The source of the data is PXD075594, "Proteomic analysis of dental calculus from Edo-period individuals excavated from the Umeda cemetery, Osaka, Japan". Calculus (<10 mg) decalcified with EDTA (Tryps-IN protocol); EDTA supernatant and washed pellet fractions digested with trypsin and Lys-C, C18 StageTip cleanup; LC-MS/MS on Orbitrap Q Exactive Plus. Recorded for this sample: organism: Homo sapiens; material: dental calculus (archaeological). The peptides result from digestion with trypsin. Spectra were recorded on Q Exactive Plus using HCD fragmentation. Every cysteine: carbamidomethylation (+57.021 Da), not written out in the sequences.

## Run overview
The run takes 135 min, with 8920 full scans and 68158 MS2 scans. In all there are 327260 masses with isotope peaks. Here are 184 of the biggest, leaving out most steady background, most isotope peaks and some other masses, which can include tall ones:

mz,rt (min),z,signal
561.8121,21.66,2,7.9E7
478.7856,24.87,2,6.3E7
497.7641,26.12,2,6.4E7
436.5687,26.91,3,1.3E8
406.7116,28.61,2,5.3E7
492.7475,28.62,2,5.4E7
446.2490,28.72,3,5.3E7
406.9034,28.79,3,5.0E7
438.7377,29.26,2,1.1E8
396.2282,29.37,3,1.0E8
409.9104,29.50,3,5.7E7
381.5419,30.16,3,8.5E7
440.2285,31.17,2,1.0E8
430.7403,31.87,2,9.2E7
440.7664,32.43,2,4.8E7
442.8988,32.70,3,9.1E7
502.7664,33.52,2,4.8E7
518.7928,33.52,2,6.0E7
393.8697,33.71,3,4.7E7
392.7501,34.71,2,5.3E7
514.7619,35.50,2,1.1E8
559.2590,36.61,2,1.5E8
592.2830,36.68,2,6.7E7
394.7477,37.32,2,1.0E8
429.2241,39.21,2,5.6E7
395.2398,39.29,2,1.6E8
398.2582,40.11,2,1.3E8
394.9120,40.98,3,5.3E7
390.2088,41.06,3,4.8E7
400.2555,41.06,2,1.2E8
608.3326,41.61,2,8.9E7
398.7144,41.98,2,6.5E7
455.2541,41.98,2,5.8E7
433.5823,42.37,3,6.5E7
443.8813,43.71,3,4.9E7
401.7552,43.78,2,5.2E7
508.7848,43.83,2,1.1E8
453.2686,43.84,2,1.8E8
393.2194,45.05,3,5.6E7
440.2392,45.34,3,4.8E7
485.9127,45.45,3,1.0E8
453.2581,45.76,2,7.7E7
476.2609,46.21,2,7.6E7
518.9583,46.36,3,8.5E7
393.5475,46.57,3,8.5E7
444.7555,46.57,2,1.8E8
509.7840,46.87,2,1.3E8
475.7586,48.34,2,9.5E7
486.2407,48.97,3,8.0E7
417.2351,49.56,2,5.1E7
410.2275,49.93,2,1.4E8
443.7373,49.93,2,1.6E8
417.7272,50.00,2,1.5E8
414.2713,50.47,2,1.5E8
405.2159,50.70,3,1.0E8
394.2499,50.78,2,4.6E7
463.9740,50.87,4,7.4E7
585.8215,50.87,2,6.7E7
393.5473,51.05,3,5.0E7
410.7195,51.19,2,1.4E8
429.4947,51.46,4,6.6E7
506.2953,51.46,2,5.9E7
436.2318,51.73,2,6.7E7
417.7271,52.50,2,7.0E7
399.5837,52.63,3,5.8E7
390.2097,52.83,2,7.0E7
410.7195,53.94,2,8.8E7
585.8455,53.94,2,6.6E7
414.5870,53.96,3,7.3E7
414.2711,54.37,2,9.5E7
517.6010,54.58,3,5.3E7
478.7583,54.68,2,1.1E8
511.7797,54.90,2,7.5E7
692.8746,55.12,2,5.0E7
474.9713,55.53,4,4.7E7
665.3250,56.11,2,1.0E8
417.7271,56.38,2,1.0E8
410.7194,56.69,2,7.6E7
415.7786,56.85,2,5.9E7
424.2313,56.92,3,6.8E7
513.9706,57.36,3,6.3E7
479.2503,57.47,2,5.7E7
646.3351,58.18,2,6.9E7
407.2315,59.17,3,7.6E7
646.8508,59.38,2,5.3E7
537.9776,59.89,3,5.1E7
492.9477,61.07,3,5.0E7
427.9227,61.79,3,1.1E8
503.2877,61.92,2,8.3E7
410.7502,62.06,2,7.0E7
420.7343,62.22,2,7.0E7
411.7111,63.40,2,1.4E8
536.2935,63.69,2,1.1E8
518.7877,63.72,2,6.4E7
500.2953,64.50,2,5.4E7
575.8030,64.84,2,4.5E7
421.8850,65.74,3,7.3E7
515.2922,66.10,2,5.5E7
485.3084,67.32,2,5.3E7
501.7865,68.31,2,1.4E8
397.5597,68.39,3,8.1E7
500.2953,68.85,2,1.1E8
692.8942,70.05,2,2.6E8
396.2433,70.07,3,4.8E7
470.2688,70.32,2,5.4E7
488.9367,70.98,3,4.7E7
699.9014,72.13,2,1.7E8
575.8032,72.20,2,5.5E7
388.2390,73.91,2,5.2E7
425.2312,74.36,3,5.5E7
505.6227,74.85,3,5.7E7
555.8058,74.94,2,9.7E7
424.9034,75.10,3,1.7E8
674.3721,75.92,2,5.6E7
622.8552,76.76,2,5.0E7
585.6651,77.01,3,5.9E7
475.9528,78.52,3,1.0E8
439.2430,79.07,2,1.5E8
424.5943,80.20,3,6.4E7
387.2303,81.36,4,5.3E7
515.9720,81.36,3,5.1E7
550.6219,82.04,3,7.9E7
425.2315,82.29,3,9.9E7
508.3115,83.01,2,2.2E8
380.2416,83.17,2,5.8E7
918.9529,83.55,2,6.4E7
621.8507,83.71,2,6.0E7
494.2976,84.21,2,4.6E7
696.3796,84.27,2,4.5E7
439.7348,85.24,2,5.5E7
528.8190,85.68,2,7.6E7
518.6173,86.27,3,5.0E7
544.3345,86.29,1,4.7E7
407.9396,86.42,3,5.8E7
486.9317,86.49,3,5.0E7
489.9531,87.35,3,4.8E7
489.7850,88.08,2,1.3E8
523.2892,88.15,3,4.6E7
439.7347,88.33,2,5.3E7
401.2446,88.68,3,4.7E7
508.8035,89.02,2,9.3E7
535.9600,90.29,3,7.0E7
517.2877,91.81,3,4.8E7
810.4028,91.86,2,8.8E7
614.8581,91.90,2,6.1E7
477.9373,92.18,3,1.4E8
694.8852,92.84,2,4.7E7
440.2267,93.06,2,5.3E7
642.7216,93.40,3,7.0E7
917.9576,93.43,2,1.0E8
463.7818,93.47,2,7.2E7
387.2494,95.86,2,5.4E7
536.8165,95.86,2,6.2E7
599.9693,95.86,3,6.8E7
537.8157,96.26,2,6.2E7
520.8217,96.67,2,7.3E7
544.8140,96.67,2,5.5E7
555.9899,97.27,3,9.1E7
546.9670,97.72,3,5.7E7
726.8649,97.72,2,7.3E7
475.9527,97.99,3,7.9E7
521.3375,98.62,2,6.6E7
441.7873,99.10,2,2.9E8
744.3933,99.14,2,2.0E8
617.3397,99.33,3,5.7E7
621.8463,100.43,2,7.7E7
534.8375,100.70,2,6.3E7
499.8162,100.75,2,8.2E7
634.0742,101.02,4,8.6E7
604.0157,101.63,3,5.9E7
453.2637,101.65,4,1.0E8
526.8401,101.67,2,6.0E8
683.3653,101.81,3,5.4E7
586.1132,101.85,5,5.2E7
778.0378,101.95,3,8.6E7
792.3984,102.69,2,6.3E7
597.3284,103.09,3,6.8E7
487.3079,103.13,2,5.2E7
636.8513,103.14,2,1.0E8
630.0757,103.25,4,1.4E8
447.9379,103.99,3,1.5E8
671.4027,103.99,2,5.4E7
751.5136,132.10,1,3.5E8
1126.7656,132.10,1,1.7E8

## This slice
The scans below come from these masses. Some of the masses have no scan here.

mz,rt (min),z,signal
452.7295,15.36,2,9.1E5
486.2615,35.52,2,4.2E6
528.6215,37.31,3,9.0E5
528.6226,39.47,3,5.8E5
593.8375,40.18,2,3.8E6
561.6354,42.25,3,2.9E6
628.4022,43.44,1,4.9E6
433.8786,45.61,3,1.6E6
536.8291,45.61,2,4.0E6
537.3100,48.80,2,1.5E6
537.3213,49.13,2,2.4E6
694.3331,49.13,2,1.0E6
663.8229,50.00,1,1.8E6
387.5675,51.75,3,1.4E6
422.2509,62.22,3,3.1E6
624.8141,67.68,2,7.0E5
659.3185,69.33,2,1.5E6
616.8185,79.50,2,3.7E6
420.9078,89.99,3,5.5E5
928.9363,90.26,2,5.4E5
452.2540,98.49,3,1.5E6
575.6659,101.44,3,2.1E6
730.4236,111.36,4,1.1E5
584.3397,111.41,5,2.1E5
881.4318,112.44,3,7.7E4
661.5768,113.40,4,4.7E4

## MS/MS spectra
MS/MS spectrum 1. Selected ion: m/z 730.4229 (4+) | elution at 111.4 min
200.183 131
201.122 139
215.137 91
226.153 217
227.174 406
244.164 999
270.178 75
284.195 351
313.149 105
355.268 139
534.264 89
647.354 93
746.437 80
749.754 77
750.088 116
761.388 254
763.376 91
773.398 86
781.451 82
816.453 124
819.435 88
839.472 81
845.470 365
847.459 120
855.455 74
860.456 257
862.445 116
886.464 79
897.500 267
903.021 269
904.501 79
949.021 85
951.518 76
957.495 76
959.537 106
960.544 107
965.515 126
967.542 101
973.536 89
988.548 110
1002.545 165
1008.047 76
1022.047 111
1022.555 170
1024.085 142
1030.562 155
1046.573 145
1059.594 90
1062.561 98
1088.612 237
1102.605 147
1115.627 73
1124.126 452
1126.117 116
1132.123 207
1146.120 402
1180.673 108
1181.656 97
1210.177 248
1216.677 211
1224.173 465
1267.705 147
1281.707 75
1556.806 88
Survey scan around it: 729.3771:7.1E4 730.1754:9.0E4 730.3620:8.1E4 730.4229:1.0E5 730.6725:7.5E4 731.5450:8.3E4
Fragment ions: 244.164 y(2) +PK | 270.178 y(5) 2+ +VPV | 903.021 y(15) 2+ | 967.542 y(16) 2+ +E | 1024.085 y(17) 2+ +L | 1088.612 y(18) 2+ +E | 1124.126 y(19) 2+ +A | 749.754 y(19) 3+ | 1180.673 y(20) 2+ +I | 1224.173 y(21) 2+ +S | 816.453 y(21) 3+ | 1267.705 y(22) 2+ +S | 845.470 y(22) 3+ | 897.500 y(24) 3+ +GV | 227.174 b(2) +LL | 284.195 b(3) +G | 226.153 y(2)-H2O | 1115.627 y(19)-NH3 2+ | 201.122 internal SI | 215.137 internal IT | 750.088 y(19) 3+ M+1
First choice: LLGVSSIAELEPRHITQLTRYVPVPK at M+2 - 90%

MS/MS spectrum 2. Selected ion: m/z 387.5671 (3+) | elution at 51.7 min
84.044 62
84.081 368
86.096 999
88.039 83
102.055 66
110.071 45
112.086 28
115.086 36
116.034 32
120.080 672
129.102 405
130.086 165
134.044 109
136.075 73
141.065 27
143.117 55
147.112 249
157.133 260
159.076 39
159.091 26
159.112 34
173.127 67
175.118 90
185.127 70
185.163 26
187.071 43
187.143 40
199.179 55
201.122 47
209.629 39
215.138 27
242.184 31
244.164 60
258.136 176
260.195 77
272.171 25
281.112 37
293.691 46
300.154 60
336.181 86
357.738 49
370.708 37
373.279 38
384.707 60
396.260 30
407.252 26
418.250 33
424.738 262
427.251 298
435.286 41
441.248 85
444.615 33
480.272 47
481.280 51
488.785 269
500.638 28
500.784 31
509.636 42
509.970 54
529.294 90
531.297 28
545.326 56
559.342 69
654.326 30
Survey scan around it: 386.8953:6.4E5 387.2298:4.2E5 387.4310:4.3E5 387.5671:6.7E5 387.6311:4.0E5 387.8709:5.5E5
Fragment ions: 147.112 y(1) +K | 260.195 y(2) +I | 373.279 y(3) +L | 187.143 y(3) 2+ | 559.342 y(5) +GE | 242.184 b(2) +KL | 529.294 b(5) +ATD | 129.102 y(1)-H2O | 130.086 y(1)-NH3 | 396.260 b(4)-H2O | 300.154 internal GEL | 84.044 imm E-H2O | 84.081 imm K-NH3 | 86.096 imm L/I | 88.039 imm D | 102.055 imm E
First choice: KLATDAGELIK at M+2 - 70%

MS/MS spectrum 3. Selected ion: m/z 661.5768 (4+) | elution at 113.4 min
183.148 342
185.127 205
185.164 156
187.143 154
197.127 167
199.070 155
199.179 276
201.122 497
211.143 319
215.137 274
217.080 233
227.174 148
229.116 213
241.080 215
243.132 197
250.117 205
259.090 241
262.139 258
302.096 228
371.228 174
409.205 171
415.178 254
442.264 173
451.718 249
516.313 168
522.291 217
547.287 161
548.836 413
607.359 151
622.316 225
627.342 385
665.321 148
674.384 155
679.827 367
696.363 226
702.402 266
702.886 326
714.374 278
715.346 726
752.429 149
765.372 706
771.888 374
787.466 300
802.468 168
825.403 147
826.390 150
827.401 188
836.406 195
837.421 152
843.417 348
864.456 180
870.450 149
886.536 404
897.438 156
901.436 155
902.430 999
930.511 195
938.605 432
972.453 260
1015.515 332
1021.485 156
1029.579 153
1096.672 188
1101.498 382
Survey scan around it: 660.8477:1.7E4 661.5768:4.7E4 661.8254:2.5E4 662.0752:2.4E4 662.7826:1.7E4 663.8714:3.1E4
Fragment ions: 262.139 y(2) +DK | 409.205 y(3) +F | 522.291 y(4) +L | 765.372 y(7) +GAD | 902.430 y(8) +H | 451.718 y(8) 2+ | 1015.515 y(9) +I | 622.316 y(11) 2+ +DL | 679.827 y(12) 2+ +N[Deamidated] | 715.346 y(13) 2+ +A | 771.888 y(14) 2+ +L | 836.406 y(15) 2+ +E | 371.228 b(3) +KIE | 442.264 b(4) +A | 627.342 b(6) +GQ | 714.374 b(7) +S | 843.417 b(8) +E | 972.453 b(9) +E | 1101.498 b(10) +E | 827.401 y(15)-H2O 2+ | 696.363 b(7)-H2O | 825.403 b(8)-H2O | 826.390 b(8)-NH3 | 185.127 internal LA | 199.070 internal SE-H2O | 199.179 internal LI-CO | 201.122 internal DL-CO | 215.137 internal IE-CO | 217.080 internal SE | 227.174 internal LI | 229.116 internal DL | 241.080 internal EE-H2O | 243.132 internal IE | 259.090 internal EE | 302.096 internal AN[Deamidated]D | 415.178 internal LAN[Deamidated]D
First choice: KIEAGQSEEELAN[Deamidated]DLIHGADLFDK - 98%

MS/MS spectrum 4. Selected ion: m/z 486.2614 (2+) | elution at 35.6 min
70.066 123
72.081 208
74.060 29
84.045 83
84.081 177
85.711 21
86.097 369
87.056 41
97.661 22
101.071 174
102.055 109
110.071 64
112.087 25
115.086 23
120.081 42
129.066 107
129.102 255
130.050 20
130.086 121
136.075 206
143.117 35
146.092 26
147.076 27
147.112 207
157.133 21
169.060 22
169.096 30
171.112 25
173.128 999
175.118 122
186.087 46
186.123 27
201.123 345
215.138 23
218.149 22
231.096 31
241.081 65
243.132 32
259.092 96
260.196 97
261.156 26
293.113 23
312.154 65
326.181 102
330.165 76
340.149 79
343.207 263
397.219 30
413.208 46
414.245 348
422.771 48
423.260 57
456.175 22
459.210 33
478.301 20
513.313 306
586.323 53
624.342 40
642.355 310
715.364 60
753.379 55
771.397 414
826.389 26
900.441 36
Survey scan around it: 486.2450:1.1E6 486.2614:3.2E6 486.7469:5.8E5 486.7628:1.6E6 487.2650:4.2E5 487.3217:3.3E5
Fragment ions: 175.118 y(1) +R | 343.207 y(3) +PA | 414.245 y(4) +A | 513.313 y(5) +V | 642.355 y(6) +E | 771.397 y(7) +E | 201.123 b(2) +SL | 330.165 b(3) +E | 459.210 b(4) +E | 326.181 y(3)-NH3 | 397.219 y(4)-NH3 | 624.342 y(6)-H2O | 753.379 y(7)-H2O | 312.154 b(3)-H2O | 173.128 a(2) | 143.117 internal VA-CO | 169.096 internal AP | 171.112 internal VA | 215.138 internal LE-CO | 231.096 internal EE-CO | 241.081 internal EE-H2O | 243.132 internal LE | 259.092 internal EE | 70.066 imm P | 72.081 imm V | 84.045 imm E-H2O | 86.097 imm L/I | 102.055 imm E | 112.087 imm R-NH3
First choice: SLEEVAPAR - 99%

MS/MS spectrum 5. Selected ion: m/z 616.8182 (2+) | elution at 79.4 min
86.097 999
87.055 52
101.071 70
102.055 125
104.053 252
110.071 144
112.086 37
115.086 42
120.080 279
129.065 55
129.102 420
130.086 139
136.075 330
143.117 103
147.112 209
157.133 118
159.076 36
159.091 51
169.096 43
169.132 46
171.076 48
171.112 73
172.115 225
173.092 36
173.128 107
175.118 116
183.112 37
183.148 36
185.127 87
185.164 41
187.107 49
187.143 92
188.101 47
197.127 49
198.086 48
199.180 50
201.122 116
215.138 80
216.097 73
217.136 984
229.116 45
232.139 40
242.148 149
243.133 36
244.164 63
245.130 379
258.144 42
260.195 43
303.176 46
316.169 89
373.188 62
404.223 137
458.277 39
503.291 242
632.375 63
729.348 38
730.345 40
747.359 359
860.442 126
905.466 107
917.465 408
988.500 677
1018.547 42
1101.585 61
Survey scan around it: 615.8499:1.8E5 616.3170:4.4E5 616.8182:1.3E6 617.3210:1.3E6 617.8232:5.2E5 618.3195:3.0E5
Fragment ions: 175.118 y(1) +R | 232.139 y(2) +G | 303.176 y(3) +A | 404.223 y(4) +T | 503.291 y(5) +V | 747.359 y(7) +ED | 860.442 y(8) +L | 917.465 y(9) +G | 988.500 y(10) +A | 1101.585 y(11) +L | 245.130 b(2) +ML | 316.169 b(3) +A | 373.188 b(4) +G | 730.345 b(7) +LED | 729.348 y(7)-H2O | 217.136 a(2) | 101.071 internal AG-CO | 129.065 internal AG | 143.117 internal GL-CO | 157.133 internal LA-CO | 171.112 internal GL | 173.092 internal TA | 173.128 internal VT-CO | 183.112 internal VT-H2O | 185.127 internal LA | 201.122 internal VT | 215.138 internal LE-CO | 242.148 internal LAG | 243.133 internal LE | 86.097 imm L/I | 102.055 imm E | 104.053 imm M | 112.086 imm R-NH3
First choice: MLAGLEDVTAGR - 99%

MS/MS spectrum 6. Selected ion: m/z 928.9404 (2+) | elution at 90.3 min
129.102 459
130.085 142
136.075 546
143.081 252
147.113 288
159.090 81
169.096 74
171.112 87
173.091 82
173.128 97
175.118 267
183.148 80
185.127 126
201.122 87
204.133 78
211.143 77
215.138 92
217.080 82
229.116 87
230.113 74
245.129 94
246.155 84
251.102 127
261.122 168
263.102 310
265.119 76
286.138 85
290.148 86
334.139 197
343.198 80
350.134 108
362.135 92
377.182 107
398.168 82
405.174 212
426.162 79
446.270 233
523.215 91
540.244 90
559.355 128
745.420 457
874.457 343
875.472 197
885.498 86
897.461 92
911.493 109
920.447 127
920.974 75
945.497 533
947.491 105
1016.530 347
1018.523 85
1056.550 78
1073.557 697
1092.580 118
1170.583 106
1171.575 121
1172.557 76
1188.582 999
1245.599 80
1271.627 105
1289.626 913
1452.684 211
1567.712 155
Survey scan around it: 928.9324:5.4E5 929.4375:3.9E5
Fragment ions: 175.118 y(1) +R | 246.155 y(2) +A | 446.270 y(4) +SL | 559.355 y(5) +I | 745.420 y(7) +GE | 874.457 y(8) +E | 945.497 y(9) +A | 1016.530 y(10) +A | 1073.557 y(11) +G | 1188.582 y(12) +D | 1289.626 y(13) +T | 1452.684 y(14) +Y | 1567.712 y(15) +D | 143.081 b(2) +AA | 290.148 b(3) +F | 405.174 b(4) +D | 1170.583 y(12)-H2O | 1271.627 y(13)-H2O | 377.182 a(4) | 173.128 internal IS-CO | 185.127 internal LA | 201.122 internal IS | 217.080 internal TD | 263.102 internal FD | 265.119 internal YT | 334.139 internal AFD | 426.162 internal FDY | 136.075 imm Y
First choice: AAFDYTDGAAEGEISLAR - 99%

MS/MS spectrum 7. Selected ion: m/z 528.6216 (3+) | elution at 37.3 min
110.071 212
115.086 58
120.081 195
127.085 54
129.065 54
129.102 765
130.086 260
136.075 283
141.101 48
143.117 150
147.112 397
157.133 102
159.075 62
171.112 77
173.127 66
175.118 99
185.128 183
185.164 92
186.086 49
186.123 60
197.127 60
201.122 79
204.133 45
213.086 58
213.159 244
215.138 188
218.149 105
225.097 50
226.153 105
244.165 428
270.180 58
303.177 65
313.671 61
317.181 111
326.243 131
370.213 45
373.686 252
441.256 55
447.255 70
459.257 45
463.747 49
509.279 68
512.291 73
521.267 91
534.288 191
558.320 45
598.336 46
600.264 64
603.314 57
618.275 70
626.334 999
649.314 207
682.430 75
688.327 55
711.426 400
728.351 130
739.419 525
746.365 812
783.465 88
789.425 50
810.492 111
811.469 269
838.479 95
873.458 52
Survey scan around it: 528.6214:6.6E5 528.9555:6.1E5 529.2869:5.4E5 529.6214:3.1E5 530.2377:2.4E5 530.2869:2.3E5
Fragment ions: 147.112 y(1) +K | 218.149 y(2) +A | 447.255 y(5) +TGA | 534.288 y(6) +S | 649.314 y(7) +N[Deamidated] | 746.365 y(8) +P | 373.686 y(8) 2+ | 441.256 b(5) | 512.291 b(6) +A | 626.334 b(7) +N | 313.671 b(7) 2+ | 739.419 b(8) +I | 838.479 b(9) +V | 129.102 y(1)-H2O | 130.086 y(1)-NH3 | 201.122 y(2)-NH3 | 728.351 y(8)-H2O | 598.336 a(7) | 711.426 a(8) | 810.492 a(9) | 129.065 internal GA | 159.075 internal TG | 185.164 internal IV-CO | 186.086 internal AN | 197.127 internal VP | 213.086 internal PN[Deamidated] | 213.159 internal IV
First choice: ARAAAANIVPN[Deamidated]STGAAK - 90%

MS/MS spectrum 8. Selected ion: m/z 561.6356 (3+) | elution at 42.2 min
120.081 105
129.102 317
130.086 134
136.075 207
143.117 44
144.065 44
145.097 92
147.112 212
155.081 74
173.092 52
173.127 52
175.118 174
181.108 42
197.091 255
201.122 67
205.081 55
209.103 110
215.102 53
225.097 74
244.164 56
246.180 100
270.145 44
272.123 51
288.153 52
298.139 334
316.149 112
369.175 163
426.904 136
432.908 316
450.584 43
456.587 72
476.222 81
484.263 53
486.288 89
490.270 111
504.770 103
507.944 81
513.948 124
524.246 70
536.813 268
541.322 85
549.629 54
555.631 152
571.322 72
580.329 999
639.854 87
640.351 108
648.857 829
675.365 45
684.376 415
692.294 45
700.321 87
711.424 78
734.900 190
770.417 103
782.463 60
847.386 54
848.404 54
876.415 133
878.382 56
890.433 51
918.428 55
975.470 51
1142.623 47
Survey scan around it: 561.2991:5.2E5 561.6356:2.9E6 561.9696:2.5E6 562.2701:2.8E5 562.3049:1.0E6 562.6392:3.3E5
Fragment ions: 175.118 y(1) +R | 486.288 y(10) 2+ | 536.813 y(11) 2+ +T | 580.329 y(12) 2+ +S | 648.857 y(13) 2+ +H | 684.376 y(14) 2+ +A | 456.587 y(14) 3+ | 734.900 y(15) 2+ +T | 490.270 y(15) 3+ | 770.417 y(16) 2+ +A | 513.948 y(16) 3+ | 144.065 b(1) +[Acetyl]-T | 215.102 b(2) +A | 316.149 b(3) +T | 524.246 b(5) +AH | 541.322 y(5)-NH3 | 711.424 y(7)-NH3 | 782.463 y(8)-NH3 | 1142.623 y(12)-NH3 | 571.322 y(12)-H2O 2+ | 639.854 y(13)-H2O 2+ | 640.351 y(13)-NH3 2+ | 675.365 y(14)-H2O 2+ | 197.091 b(2)-H2O | 298.139 b(3)-H2O | 369.175 b(4)-H2O | 288.153 a(3) | 555.631 precursor-H2O 3+ | 145.097 internal AT-CO | 155.081 internal AT-H2O | 173.092 internal AT | 181.108 internal AH-CO | 209.103 internal AH | 225.097 internal HS
First choice: [Acetyl]-TATAHSTTAAGIGRVAR - 99%

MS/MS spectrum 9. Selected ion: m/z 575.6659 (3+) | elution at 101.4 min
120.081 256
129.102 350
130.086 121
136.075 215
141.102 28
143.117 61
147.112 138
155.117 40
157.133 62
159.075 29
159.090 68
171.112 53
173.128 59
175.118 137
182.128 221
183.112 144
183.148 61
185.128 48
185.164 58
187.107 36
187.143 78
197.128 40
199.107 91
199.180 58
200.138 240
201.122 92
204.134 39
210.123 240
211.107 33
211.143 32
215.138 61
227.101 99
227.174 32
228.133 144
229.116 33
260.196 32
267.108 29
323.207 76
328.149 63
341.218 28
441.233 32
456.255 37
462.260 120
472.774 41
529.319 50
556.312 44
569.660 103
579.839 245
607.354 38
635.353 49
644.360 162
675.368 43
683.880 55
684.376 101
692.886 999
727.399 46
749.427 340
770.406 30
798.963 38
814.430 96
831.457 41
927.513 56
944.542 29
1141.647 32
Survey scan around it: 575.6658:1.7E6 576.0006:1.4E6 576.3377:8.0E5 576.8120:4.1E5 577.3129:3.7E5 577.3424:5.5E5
Fragment ions: 175.118 y(1) +R | 831.457 y(6) | 944.542 y(7) +L | 472.774 y(7) 2+ | 529.319 y(8) 2+ +L | 579.839 y(9) 2+ +T | 644.360 y(10) 2+ +E | 692.886 y(11) 2+ +P | 462.260 y(11) 3+ | 749.427 y(12) 2+ +I | 798.963 y(13) 2+ +V | 228.133 b(2) +QV | 341.218 b(3) +I | 727.399 y(5)-NH3 | 814.430 y(6)-NH3 | 927.513 y(7)-NH3 | 1141.647 y(9)-NH3 | 635.353 y(10)-H2O 2+ | 683.880 y(11)-H2O 2+ | 684.376 y(11)-NH3 2+ | 210.123 b(2)-H2O | 211.107 b(2)-NH3 | 323.207 b(3)-H2O | 200.138 a(2) | 569.660 precursor-H2O 3+ | 173.128 internal LS-CO | 183.112 internal LS-H2O | 183.148 internal IP-CO | 187.143 internal TL-CO | 197.128 internal TL-H2O | 199.107 internal PE-CO | 199.180 internal LL-CO | 201.122 internal LS | 211.143 internal IP | 215.138 internal TL | 227.101 internal PE | 227.174 internal LL | 328.149 internal PET | 441.233 internal IPET | 159.090 imm W
First choice: QVIPETLLSWQRVR - 99%

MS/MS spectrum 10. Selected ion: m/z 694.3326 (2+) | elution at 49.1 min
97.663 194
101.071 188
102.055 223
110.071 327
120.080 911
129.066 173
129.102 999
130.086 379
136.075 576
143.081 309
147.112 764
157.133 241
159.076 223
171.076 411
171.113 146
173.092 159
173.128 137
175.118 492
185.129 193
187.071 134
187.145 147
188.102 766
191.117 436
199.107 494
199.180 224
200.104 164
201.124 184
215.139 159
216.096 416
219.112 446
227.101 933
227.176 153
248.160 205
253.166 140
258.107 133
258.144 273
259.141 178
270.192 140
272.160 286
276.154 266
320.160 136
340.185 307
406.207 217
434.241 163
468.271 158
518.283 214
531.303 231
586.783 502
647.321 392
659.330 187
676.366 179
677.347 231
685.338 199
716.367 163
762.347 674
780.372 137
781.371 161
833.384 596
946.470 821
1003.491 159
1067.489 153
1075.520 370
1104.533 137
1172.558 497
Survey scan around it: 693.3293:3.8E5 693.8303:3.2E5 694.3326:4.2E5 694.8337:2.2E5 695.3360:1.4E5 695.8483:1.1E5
Fragment ions: 147.112 y(1) +K | 276.154 y(2) +E | 518.283 y(4) +IE | 647.321 y(5) +E | 762.347 y(6) +D | 833.384 y(7) +A | 946.470 y(8) +L | 1075.520 y(9) +E | 1172.558 y(10) +P | 586.783 y(10) 2+ | 216.096 b(2) +NT | 129.102 y(1)-H2O | 130.086 y(1)-NH3 | 258.144 y(2)-H2O | 188.102 a(2) | 340.185 internal PEL | 102.055 imm E
First choice: NTPELADEIEEK - 99%

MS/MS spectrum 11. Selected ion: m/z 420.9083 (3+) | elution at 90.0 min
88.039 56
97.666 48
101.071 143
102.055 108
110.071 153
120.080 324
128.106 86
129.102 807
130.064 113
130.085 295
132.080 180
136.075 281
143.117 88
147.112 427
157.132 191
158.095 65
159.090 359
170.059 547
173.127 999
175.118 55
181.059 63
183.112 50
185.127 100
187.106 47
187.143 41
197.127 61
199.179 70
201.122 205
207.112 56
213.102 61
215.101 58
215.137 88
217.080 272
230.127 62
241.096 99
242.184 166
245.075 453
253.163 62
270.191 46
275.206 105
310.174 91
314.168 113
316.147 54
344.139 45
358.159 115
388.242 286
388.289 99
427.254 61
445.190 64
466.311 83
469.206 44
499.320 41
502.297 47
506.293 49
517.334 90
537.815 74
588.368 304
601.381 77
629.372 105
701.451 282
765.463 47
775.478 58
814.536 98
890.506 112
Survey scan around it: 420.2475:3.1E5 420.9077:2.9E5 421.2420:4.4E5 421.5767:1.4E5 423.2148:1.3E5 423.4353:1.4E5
Fragment ions: 147.112 y(1) +K | 310.174 y(2) +Y | 506.293 y(4) +PV | 775.478 y(6) +IR | 388.242 y(6) 2+ | 890.506 y(7) +D | 502.297 y(8) 2+ +L | 537.815 y(9) 2+ +A | 129.102 y(1)-H2O | 130.085 y(1)-NH3 | 230.127 a(2) | 466.311 internal IRPV | 88.039 imm D | 136.075 imm Y | 159.090 imm W
First choice: WALDIRPVYK - 99%

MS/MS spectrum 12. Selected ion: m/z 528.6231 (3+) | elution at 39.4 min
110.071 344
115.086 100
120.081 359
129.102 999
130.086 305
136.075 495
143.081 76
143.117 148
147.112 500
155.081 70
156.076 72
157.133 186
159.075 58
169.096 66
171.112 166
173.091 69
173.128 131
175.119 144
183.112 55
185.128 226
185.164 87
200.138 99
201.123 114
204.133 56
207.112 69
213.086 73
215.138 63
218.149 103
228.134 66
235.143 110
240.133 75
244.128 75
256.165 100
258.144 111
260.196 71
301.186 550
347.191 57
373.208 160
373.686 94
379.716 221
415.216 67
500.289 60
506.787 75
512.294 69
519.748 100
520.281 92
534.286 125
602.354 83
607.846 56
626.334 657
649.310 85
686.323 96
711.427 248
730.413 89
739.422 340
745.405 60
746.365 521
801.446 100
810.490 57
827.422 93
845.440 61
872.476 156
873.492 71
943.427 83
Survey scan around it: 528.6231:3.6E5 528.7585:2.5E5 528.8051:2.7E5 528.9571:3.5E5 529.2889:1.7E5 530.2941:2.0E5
The same precursor as scan 7, but 2 min later. The peaks in common include that scan's b(7), b(8), y(1), y(2), y(6), y(7), y(8) and y(8) 2+.
Fragment ions: 147.112 y(1) +K | 218.149 y(2) +A | 534.286 y(6) | 649.310 y(7) +N[Deamidated] | 746.365 y(8) +P | 373.686 y(8) 2+ | 845.440 y(9) +V | 512.294 b(6) | 626.334 b(7) +N | 739.422 b(8) +I | 129.102 y(1)-H2O | 130.086 y(1)-NH3 | 200.138 y(2)-H2O | 201.123 y(2)-NH3 | 827.422 y(9)-H2O | 711.427 a(8)
First choice: ARAAAANIVPN[Deamidated]STGAAK - 98%

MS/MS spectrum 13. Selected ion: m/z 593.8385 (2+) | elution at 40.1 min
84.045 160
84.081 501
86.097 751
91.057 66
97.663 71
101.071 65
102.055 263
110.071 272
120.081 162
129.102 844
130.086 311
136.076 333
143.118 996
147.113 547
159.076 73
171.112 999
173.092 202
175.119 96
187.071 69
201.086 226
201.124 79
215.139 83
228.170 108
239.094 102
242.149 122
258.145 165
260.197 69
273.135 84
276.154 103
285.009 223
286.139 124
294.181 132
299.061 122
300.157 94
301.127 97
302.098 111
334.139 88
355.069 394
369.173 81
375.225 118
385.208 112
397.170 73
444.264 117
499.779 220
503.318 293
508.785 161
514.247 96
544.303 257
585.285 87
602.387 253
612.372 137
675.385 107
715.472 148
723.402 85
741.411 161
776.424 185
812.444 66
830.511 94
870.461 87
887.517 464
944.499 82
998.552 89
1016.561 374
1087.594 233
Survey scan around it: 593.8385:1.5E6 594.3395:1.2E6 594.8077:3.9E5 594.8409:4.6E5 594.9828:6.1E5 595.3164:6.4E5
Fragment ions: 147.113 y(1) +K | 276.154 y(2) +E | 375.225 y(3) +V | 503.318 y(4) +K | 602.387 y(5) +V | 715.472 y(6) +L | 830.511 y(7) +D | 887.517 y(8) +G | 444.264 y(8) 2+ | 1016.561 y(9) +E | 508.785 y(9) 2+ | 1087.594 y(10) +A | 544.303 y(10) 2+ | 171.112 b(2) +VA | 300.157 b(3) +E | 585.285 b(6) +GDL | 812.444 b(8) +VK | 129.102 y(1)-H2O | 130.086 y(1)-NH3 | 258.145 y(2)-H2O | 998.552 y(9)-H2O | 499.779 y(9)-H2O 2+ | 143.118 a(2) | 159.076 internal EG-CO | 173.092 internal AE-CO | 187.071 internal EG | 201.086 internal AE | 228.170 internal VK | 286.139 internal GDL | 302.098 internal EGD | 385.208 internal GDLV | 84.045 imm E-H2O | 84.081 imm K-NH3 | 86.097 imm L/I | 102.055 imm E
First choice: VAEGDLVKVEK - 50%; or VAEGDIVKVEK - 50%
These differ only by I and L, which have the same mass.

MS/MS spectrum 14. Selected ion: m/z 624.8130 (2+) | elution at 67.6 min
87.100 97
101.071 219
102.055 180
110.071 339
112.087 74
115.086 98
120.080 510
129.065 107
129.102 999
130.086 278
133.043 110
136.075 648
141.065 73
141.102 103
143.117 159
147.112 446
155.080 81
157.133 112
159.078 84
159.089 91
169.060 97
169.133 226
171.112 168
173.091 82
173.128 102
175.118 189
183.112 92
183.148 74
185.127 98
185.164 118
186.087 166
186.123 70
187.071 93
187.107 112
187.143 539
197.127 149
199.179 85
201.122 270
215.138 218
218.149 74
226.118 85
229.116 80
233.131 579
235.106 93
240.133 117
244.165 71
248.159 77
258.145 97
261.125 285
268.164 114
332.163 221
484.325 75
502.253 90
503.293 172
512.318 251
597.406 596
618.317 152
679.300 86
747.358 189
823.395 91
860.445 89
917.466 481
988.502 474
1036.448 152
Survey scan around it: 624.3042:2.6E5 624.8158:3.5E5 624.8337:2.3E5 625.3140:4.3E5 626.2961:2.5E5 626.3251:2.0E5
Against scan 5, the neutral mass is about 15.99 Da heavier. The peaks in common include scan 5's y(1), y(5), y(7), y(8), y(9) and y(10). Shifted by that mass: that scan's b(2) to 261.125, b(3) to 332.163.
Fragment ions: 175.118 y(1) +R | 503.293 y(5) | 618.317 y(6) +D | 747.358 y(7) +E | 860.445 y(8) +L | 917.466 y(9) +G | 988.502 y(10) +A | 261.125 b(2) +M[Oxidation]L | 332.163 b(3) +A | 197.127 b(2)-CH4SO | 268.164 b(3)-CH4SO | 233.131 a(2) | 102.055 imm E | 112.087 imm R-NH3
First choice: M[Oxidation]LAGLEDVTAGR - 90%

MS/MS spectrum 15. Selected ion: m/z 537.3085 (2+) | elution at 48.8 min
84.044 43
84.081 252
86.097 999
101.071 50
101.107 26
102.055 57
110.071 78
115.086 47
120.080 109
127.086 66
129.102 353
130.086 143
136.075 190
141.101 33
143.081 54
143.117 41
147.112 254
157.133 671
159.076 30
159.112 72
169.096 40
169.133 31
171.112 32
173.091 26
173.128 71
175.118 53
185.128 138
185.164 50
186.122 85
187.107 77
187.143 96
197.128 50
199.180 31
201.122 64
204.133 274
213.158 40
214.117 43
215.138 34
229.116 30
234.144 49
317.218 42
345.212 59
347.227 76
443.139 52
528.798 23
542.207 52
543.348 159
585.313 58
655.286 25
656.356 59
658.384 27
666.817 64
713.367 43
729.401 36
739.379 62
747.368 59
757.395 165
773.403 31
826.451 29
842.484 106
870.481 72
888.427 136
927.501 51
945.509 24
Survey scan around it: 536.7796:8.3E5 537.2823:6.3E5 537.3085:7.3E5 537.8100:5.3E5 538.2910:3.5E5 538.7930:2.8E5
Fragment ions: 147.112 y(1) +K | 204.133 y(2) +G | 317.218 y(3) +I | 585.313 b(4) | 656.356 b(5) +A | 757.395 b(6) +T | 870.481 b(7) +I | 927.501 b(8) +G | 129.102 y(1)-H2O | 130.086 y(1)-NH3 | 186.122 y(2)-H2O | 187.107 y(2)-NH3 | 201.122 y(4)-NH3 2+ | 739.379 b(6)-H2O | 729.401 a(6) | 842.484 a(7) | 528.798 precursor-NH3 2+ | 84.044 imm E-H2O | 84.081 imm K-NH3 | 86.097 imm L/I | 101.107 imm K | 102.055 imm E
First choice: RIWEATIGK - 99%

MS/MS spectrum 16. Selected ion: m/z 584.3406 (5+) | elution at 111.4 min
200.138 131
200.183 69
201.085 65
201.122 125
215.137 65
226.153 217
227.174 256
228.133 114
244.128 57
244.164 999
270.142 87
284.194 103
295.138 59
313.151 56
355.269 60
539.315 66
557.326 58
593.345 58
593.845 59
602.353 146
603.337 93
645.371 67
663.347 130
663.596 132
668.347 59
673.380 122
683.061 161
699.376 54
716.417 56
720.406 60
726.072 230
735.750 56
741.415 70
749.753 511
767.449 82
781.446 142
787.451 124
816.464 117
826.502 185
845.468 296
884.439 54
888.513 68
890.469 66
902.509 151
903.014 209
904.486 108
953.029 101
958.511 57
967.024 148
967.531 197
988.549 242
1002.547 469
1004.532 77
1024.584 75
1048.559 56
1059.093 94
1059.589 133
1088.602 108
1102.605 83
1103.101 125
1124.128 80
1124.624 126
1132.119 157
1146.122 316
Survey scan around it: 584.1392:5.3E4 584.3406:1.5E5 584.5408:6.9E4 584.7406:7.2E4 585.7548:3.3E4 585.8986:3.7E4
Fragment ions: 244.164 y(2) +PK | 903.014 y(15) 2+ | 602.353 y(15) 3+ | 967.531 y(16) 2+ +E | 645.371 y(16) 3+ | 683.061 y(17) 3+ +L | 1088.602 y(18) 2+ +E | 726.072 y(18) 3+ | 1124.128 y(19) 2+ +A | 749.753 y(19) 3+ | 787.451 y(20) 3+ +I | 816.464 y(21) 3+ +S | 845.468 y(22) 3+ +S | 227.174 b(2) +LL | 284.194 b(3) +G | 557.326 b(6) +VSS | 539.315 b(15) 3+ | 226.153 y(2)-H2O | 767.449 y(13)-H2O 2+ | 201.085 internal AE | 201.122 internal SI | 215.137 internal IT | 244.128 internal GVS | 1124.624 y(19) 2+ M+1
First choice: LLGVSSIAELEPRHITQLTRYVPVPK at M+1 - 90%

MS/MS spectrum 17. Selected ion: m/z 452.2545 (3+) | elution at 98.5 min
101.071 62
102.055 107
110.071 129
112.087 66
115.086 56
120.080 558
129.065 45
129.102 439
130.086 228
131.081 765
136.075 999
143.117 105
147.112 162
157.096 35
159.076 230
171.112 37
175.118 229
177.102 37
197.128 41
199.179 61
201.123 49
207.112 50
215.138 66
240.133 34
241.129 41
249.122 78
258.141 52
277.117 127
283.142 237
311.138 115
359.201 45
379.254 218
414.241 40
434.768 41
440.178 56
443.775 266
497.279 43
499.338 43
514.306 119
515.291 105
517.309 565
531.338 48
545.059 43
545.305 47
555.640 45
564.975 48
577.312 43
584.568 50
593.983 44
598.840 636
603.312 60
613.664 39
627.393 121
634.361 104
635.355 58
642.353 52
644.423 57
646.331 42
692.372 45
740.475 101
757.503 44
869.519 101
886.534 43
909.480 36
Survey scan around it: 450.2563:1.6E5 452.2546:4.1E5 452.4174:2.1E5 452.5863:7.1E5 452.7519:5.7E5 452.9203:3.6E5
Fragment ions: 175.118 y(1) +R | 531.338 y(4) +SRI | 644.423 y(5) +L | 757.503 y(6) +I | 379.254 y(6) 2+ | 886.534 y(7) +E | 443.775 y(7) 2+ | 517.309 y(8) 2+ +F | 598.840 y(9) 2+ +Y | 634.361 y(10) 2+ +A | 159.076 b(2) +SA | 514.306 y(4)-NH3 | 627.393 y(5)-NH3 | 740.475 y(6)-NH3 | 869.519 y(7)-NH3 | 434.768 y(7)-H2O 2+ | 131.081 a(2) | 201.123 internal LS | 249.122 internal FE-CO | 277.117 internal FE | 283.142 internal YF-CO | 311.138 internal YF | 440.178 internal YFE | 102.055 imm E | 112.087 imm R-NH3 | 120.080 imm F | 136.075 imm Y
First choice: SAYFEILSRIR - 99%

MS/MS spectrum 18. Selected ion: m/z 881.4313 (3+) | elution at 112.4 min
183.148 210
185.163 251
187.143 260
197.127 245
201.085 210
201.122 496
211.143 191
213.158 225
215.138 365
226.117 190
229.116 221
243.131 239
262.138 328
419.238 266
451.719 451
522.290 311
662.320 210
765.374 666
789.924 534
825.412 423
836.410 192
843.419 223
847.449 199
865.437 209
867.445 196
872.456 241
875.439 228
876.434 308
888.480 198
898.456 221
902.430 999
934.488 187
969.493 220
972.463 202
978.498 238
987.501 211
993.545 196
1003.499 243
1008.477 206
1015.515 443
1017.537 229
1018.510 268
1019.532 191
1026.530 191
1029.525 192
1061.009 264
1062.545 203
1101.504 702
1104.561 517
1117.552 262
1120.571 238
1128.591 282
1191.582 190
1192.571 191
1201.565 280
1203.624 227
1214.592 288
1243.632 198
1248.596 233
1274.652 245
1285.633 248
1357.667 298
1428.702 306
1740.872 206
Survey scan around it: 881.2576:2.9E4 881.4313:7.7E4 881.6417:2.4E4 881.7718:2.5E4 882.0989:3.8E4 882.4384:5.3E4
Relative to scan 3, this peptide measures about 1.01 Da lighter. The peaks in common include that scan's b(9), b(10), y(2), y(4), y(7), y(8), y(8) 2+ and y(9).
Fragment ions: 262.138 y(2) +DK | 522.290 y(4) +LF | 765.374 y(7) +GAD | 902.430 y(8) +H | 451.719 y(8) 2+ | 1015.515 y(9) +I | 1128.591 y(10) +L | 1243.632 y(11) +D | 1357.667 y(12) +N | 1428.702 y(13) +A | 1008.477 y(18) 2+ | 843.419 b(8) | 972.463 b(9) +E | 1101.504 b(10) +E | 1214.592 b(11) +L | 1285.633 b(12) +A | 1740.872 b(16) | 1003.499 b(19) 2+ +HGA | 1061.009 b(20) 2+ +D | 1117.552 b(21) 2+ +L | 1248.596 b(23) 2+ +FD | 1192.571 y(22)-NH3 2+ | 825.412 b(8)-H2O | 875.439 precursor-H2O 3+ | 201.085 internal EA | 201.122 internal DL-CO | 215.138 internal IE-CO | 229.116 internal DL | 243.131 internal IE
First choice: KIEAGQSEEELANDLIHGADLFDK - 90%

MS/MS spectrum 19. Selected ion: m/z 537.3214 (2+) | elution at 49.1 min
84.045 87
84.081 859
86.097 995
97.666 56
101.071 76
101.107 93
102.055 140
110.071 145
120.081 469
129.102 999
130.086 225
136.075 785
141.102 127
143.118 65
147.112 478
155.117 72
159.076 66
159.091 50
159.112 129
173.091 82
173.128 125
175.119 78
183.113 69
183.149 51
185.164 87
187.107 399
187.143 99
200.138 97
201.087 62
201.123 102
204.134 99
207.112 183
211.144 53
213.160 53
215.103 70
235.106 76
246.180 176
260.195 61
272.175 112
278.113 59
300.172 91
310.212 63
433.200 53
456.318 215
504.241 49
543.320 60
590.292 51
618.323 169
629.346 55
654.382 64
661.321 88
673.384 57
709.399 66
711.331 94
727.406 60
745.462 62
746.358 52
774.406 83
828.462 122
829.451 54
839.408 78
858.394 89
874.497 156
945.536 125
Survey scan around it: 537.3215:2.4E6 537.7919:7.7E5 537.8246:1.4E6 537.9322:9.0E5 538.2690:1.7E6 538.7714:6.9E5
Fragment ions: 147.112 y(1) +K | 246.180 y(2) +V | 456.318 y(4) +PI | 745.462 y(7) +AFA | 874.497 y(8) +Q[Deamidated] | 945.536 y(9) +A | 200.138 b(2) +KA | 618.323 b(6) | 828.462 b(8) +PI | 129.102 y(1)-H2O | 130.086 y(1)-NH3 | 183.113 b(2)-NH3 | 101.107 a(1) | 310.212 internal PIV | 84.081 imm K-NH3 | 86.097 imm L/I | 120.081 imm F
First choice: KAQ[Deamidated]AFAPIVK - 99%

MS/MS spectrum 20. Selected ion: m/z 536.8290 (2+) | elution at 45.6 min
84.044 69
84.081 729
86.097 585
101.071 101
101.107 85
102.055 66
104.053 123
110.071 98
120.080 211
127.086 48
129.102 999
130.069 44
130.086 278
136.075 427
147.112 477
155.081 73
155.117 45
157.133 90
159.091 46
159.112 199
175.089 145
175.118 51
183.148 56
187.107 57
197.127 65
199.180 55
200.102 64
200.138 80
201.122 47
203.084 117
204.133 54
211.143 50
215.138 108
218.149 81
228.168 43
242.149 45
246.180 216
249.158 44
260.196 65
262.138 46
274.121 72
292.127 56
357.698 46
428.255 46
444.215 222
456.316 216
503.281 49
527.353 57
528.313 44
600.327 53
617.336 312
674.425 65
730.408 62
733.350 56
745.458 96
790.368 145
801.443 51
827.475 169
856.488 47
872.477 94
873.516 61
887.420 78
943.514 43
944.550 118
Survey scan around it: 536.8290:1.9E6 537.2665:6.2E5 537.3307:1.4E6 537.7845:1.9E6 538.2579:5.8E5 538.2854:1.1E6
Relative to scan 19, this peptide measures about 0.98 Da lighter. Recurring here: that scan's b(2), y(1), y(2), y(4) and y(7). Shifted by that mass: that scan's b(6) to 617.336, b(8) to 827.475, y(8) to 873.516, y(9) to 944.550.
Fragment ions: 147.112 y(1) +K | 246.180 y(2) +V | 456.316 y(4) +PI | 527.353 y(5) +A | 674.425 y(6) +F | 745.458 y(7) +A | 873.516 y(8) +Q | 944.550 y(9) +A | 200.138 b(2) +KA | 617.336 b(6) | 357.698 b(7) 2+ +P | 827.475 b(8) +I | 129.102 y(1)-H2O | 130.086 y(1)-NH3 | 228.168 y(2)-H2O | 856.488 y(8)-NH3 | 101.107 a(1) | 528.313 precursor-NH3 2+ | 84.044 imm Q-NH3 | 84.081 imm K-NH3 | 86.097 imm L/I | 101.071 imm Q | 120.080 imm F
First choice: KAQAFAPIVK - 99%

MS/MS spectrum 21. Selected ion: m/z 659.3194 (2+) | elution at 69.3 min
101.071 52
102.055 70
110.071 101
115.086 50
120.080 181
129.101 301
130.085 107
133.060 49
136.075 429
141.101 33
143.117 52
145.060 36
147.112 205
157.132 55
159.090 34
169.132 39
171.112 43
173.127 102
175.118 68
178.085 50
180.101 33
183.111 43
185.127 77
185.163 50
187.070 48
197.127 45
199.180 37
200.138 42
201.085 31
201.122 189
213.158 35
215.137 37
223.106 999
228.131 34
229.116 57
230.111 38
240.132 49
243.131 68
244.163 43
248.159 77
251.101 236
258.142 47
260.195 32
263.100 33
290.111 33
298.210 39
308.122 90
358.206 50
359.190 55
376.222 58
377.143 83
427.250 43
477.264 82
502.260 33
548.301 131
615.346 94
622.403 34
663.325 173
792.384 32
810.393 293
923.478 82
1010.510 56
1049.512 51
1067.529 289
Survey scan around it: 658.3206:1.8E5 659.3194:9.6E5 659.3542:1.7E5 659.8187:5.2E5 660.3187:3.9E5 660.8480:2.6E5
Fragment ions: 147.112 y(1) +K | 248.159 y(2) +T | 477.264 y(4) +TQ | 548.301 y(5) +A | 663.325 y(6) +D | 810.393 y(7) +F | 923.478 y(8) +L | 1010.510 y(9) +S | 1067.529 y(10) +G | 251.101 b(2) +SY | 308.122 b(3) +G | 129.101 y(1)-H2O | 130.085 y(1)-NH3 | 358.206 y(3)-H2O | 359.190 y(3)-NH3 | 792.384 y(7)-H2O | 1049.512 y(10)-H2O | 290.111 b(3)-H2O | 377.143 b(4)-H2O | 223.106 a(2) | 145.060 internal GS | 173.127 internal SL-CO | 183.111 internal SL-H2O | 187.070 internal DA | 201.122 internal SL | 230.111 internal TQ | 240.132 internal GSL-H2O | 258.142 internal GSL | 263.100 internal FD | 101.071 imm Q | 120.080 imm F | 136.075 imm Y
First choice: SYGSLFDATQTK - 99%

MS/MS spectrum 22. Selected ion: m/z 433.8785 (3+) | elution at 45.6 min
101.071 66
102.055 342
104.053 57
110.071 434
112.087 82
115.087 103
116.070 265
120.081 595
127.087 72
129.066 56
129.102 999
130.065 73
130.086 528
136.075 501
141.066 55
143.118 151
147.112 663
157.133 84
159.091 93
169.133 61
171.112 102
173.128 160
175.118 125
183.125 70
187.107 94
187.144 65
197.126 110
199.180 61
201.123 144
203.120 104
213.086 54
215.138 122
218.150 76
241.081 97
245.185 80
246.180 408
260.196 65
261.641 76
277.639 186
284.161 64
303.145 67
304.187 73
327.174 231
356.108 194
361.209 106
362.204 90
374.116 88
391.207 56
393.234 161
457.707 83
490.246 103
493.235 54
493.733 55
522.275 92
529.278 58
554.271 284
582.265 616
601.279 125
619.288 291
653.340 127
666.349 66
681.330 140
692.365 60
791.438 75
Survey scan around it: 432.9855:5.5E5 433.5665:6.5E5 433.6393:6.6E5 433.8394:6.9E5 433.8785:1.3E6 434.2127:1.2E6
Fragment ions: 147.112 y(1) +K | 246.180 y(2) +V | 361.209 y(3) +D | 490.246 y(4) +E | 619.288 y(5) +E | 582.265 b(4) | 681.330 b(5) +V | 129.102 y(1)-H2O | 130.086 y(1)-NH3 | 601.279 y(5)-H2O | 303.145 b(2)-NH3 | 554.271 a(4) | 653.340 a(5) | 356.108 internal EED-H2O | 374.116 internal EED | 102.055 imm E | 112.087 imm R-NH3 | 120.081 imm F | 136.075 imm Y
First choice: YRDFVEEDVK - 99%

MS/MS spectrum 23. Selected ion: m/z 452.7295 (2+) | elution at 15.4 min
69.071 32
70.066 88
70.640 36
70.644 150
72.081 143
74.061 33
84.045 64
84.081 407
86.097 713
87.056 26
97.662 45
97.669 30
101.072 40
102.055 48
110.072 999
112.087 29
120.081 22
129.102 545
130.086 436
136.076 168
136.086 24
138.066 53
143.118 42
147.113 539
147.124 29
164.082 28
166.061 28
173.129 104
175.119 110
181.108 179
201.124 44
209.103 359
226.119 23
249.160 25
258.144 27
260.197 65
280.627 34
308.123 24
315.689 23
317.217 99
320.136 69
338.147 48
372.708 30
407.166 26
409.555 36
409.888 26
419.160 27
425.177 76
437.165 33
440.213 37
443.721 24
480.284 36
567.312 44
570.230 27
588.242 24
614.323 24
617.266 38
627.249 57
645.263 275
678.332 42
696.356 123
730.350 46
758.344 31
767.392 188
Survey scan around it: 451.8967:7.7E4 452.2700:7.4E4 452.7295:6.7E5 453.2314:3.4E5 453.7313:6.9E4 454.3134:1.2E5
Fragment ions: 147.113 y(1) +K | 260.197 y(2) +L | 480.284 y(4) +GY | 567.312 y(5) +S | 696.356 y(6) +Q[Deamidated] | 767.392 y(7) +A | 209.103 b(2) +HA | 338.147 b(3) +Q[Deamidated] | 425.177 b(4) +S | 645.263 b(6) +GY | 758.344 b(7) +L | 129.102 y(1)-H2O | 130.086 y(1)-NH3 | 320.136 b(3)-H2O | 407.166 b(4)-H2O | 627.249 b(6)-H2O | 181.108 a(2) | 617.266 a(6) | 730.350 a(7) | 443.721 precursor-H2O 2+ | 308.123 internal SGY | 437.165 internal Q[Deamidated]SGY | 84.081 imm K-NH3 | 86.097 imm L/I | 110.072 imm H | 136.076 imm Y
First choice: HAQ[Deamidated]SGYLK - 65%; or HAQ[Deamidated]SYGLK - 35%
These differ by one swap of neighbours.

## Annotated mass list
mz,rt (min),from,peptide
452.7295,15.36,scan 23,HAQ[Deamidated]SGYLK (uncertain)
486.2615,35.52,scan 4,SLEEVAPAR
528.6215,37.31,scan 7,ARAAAANIVPN[Deamidated]STGAAK
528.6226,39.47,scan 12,ARAAAANIVPN[Deamidated]STGAAK
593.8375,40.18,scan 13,VAEGDLVKVEK (I or L uncertain)
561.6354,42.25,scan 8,[Acetyl]-TATAHSTTAAGIGRVAR
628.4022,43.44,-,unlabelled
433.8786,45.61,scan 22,YRDFVEEDVK
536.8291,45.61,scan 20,KAQAFAPIVK
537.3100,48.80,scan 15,RIWEATIGK
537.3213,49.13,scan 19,KAQ[Deamidated]AFAPIVK
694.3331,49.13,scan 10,NTPELADEIEEK
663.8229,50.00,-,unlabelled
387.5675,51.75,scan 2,KLATDAGELIK at M+2 (uncertain)
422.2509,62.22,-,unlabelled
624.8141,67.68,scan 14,M[Oxidation]LAGLEDVTAGR
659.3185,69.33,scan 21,SYGSLFDATQTK
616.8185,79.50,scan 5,MLAGLEDVTAGR
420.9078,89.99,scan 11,WALDIRPVYK
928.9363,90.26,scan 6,AAFDYTDGAAEGEISLAR
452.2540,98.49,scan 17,SAYFEILSRIR
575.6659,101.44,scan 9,QVIPETLLSWQRVR
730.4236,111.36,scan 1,LLGVSSIAELEPRHITQLTRYVPVPK at M+2
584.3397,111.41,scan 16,LLGVSSIAELEPRHITQLTRYVPVPK at M+1
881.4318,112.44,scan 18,KIEAGQSEEELANDLIHGADLFDK
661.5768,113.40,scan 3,KIEAGQSEEELAN[Deamidated]DLIHGADLFDK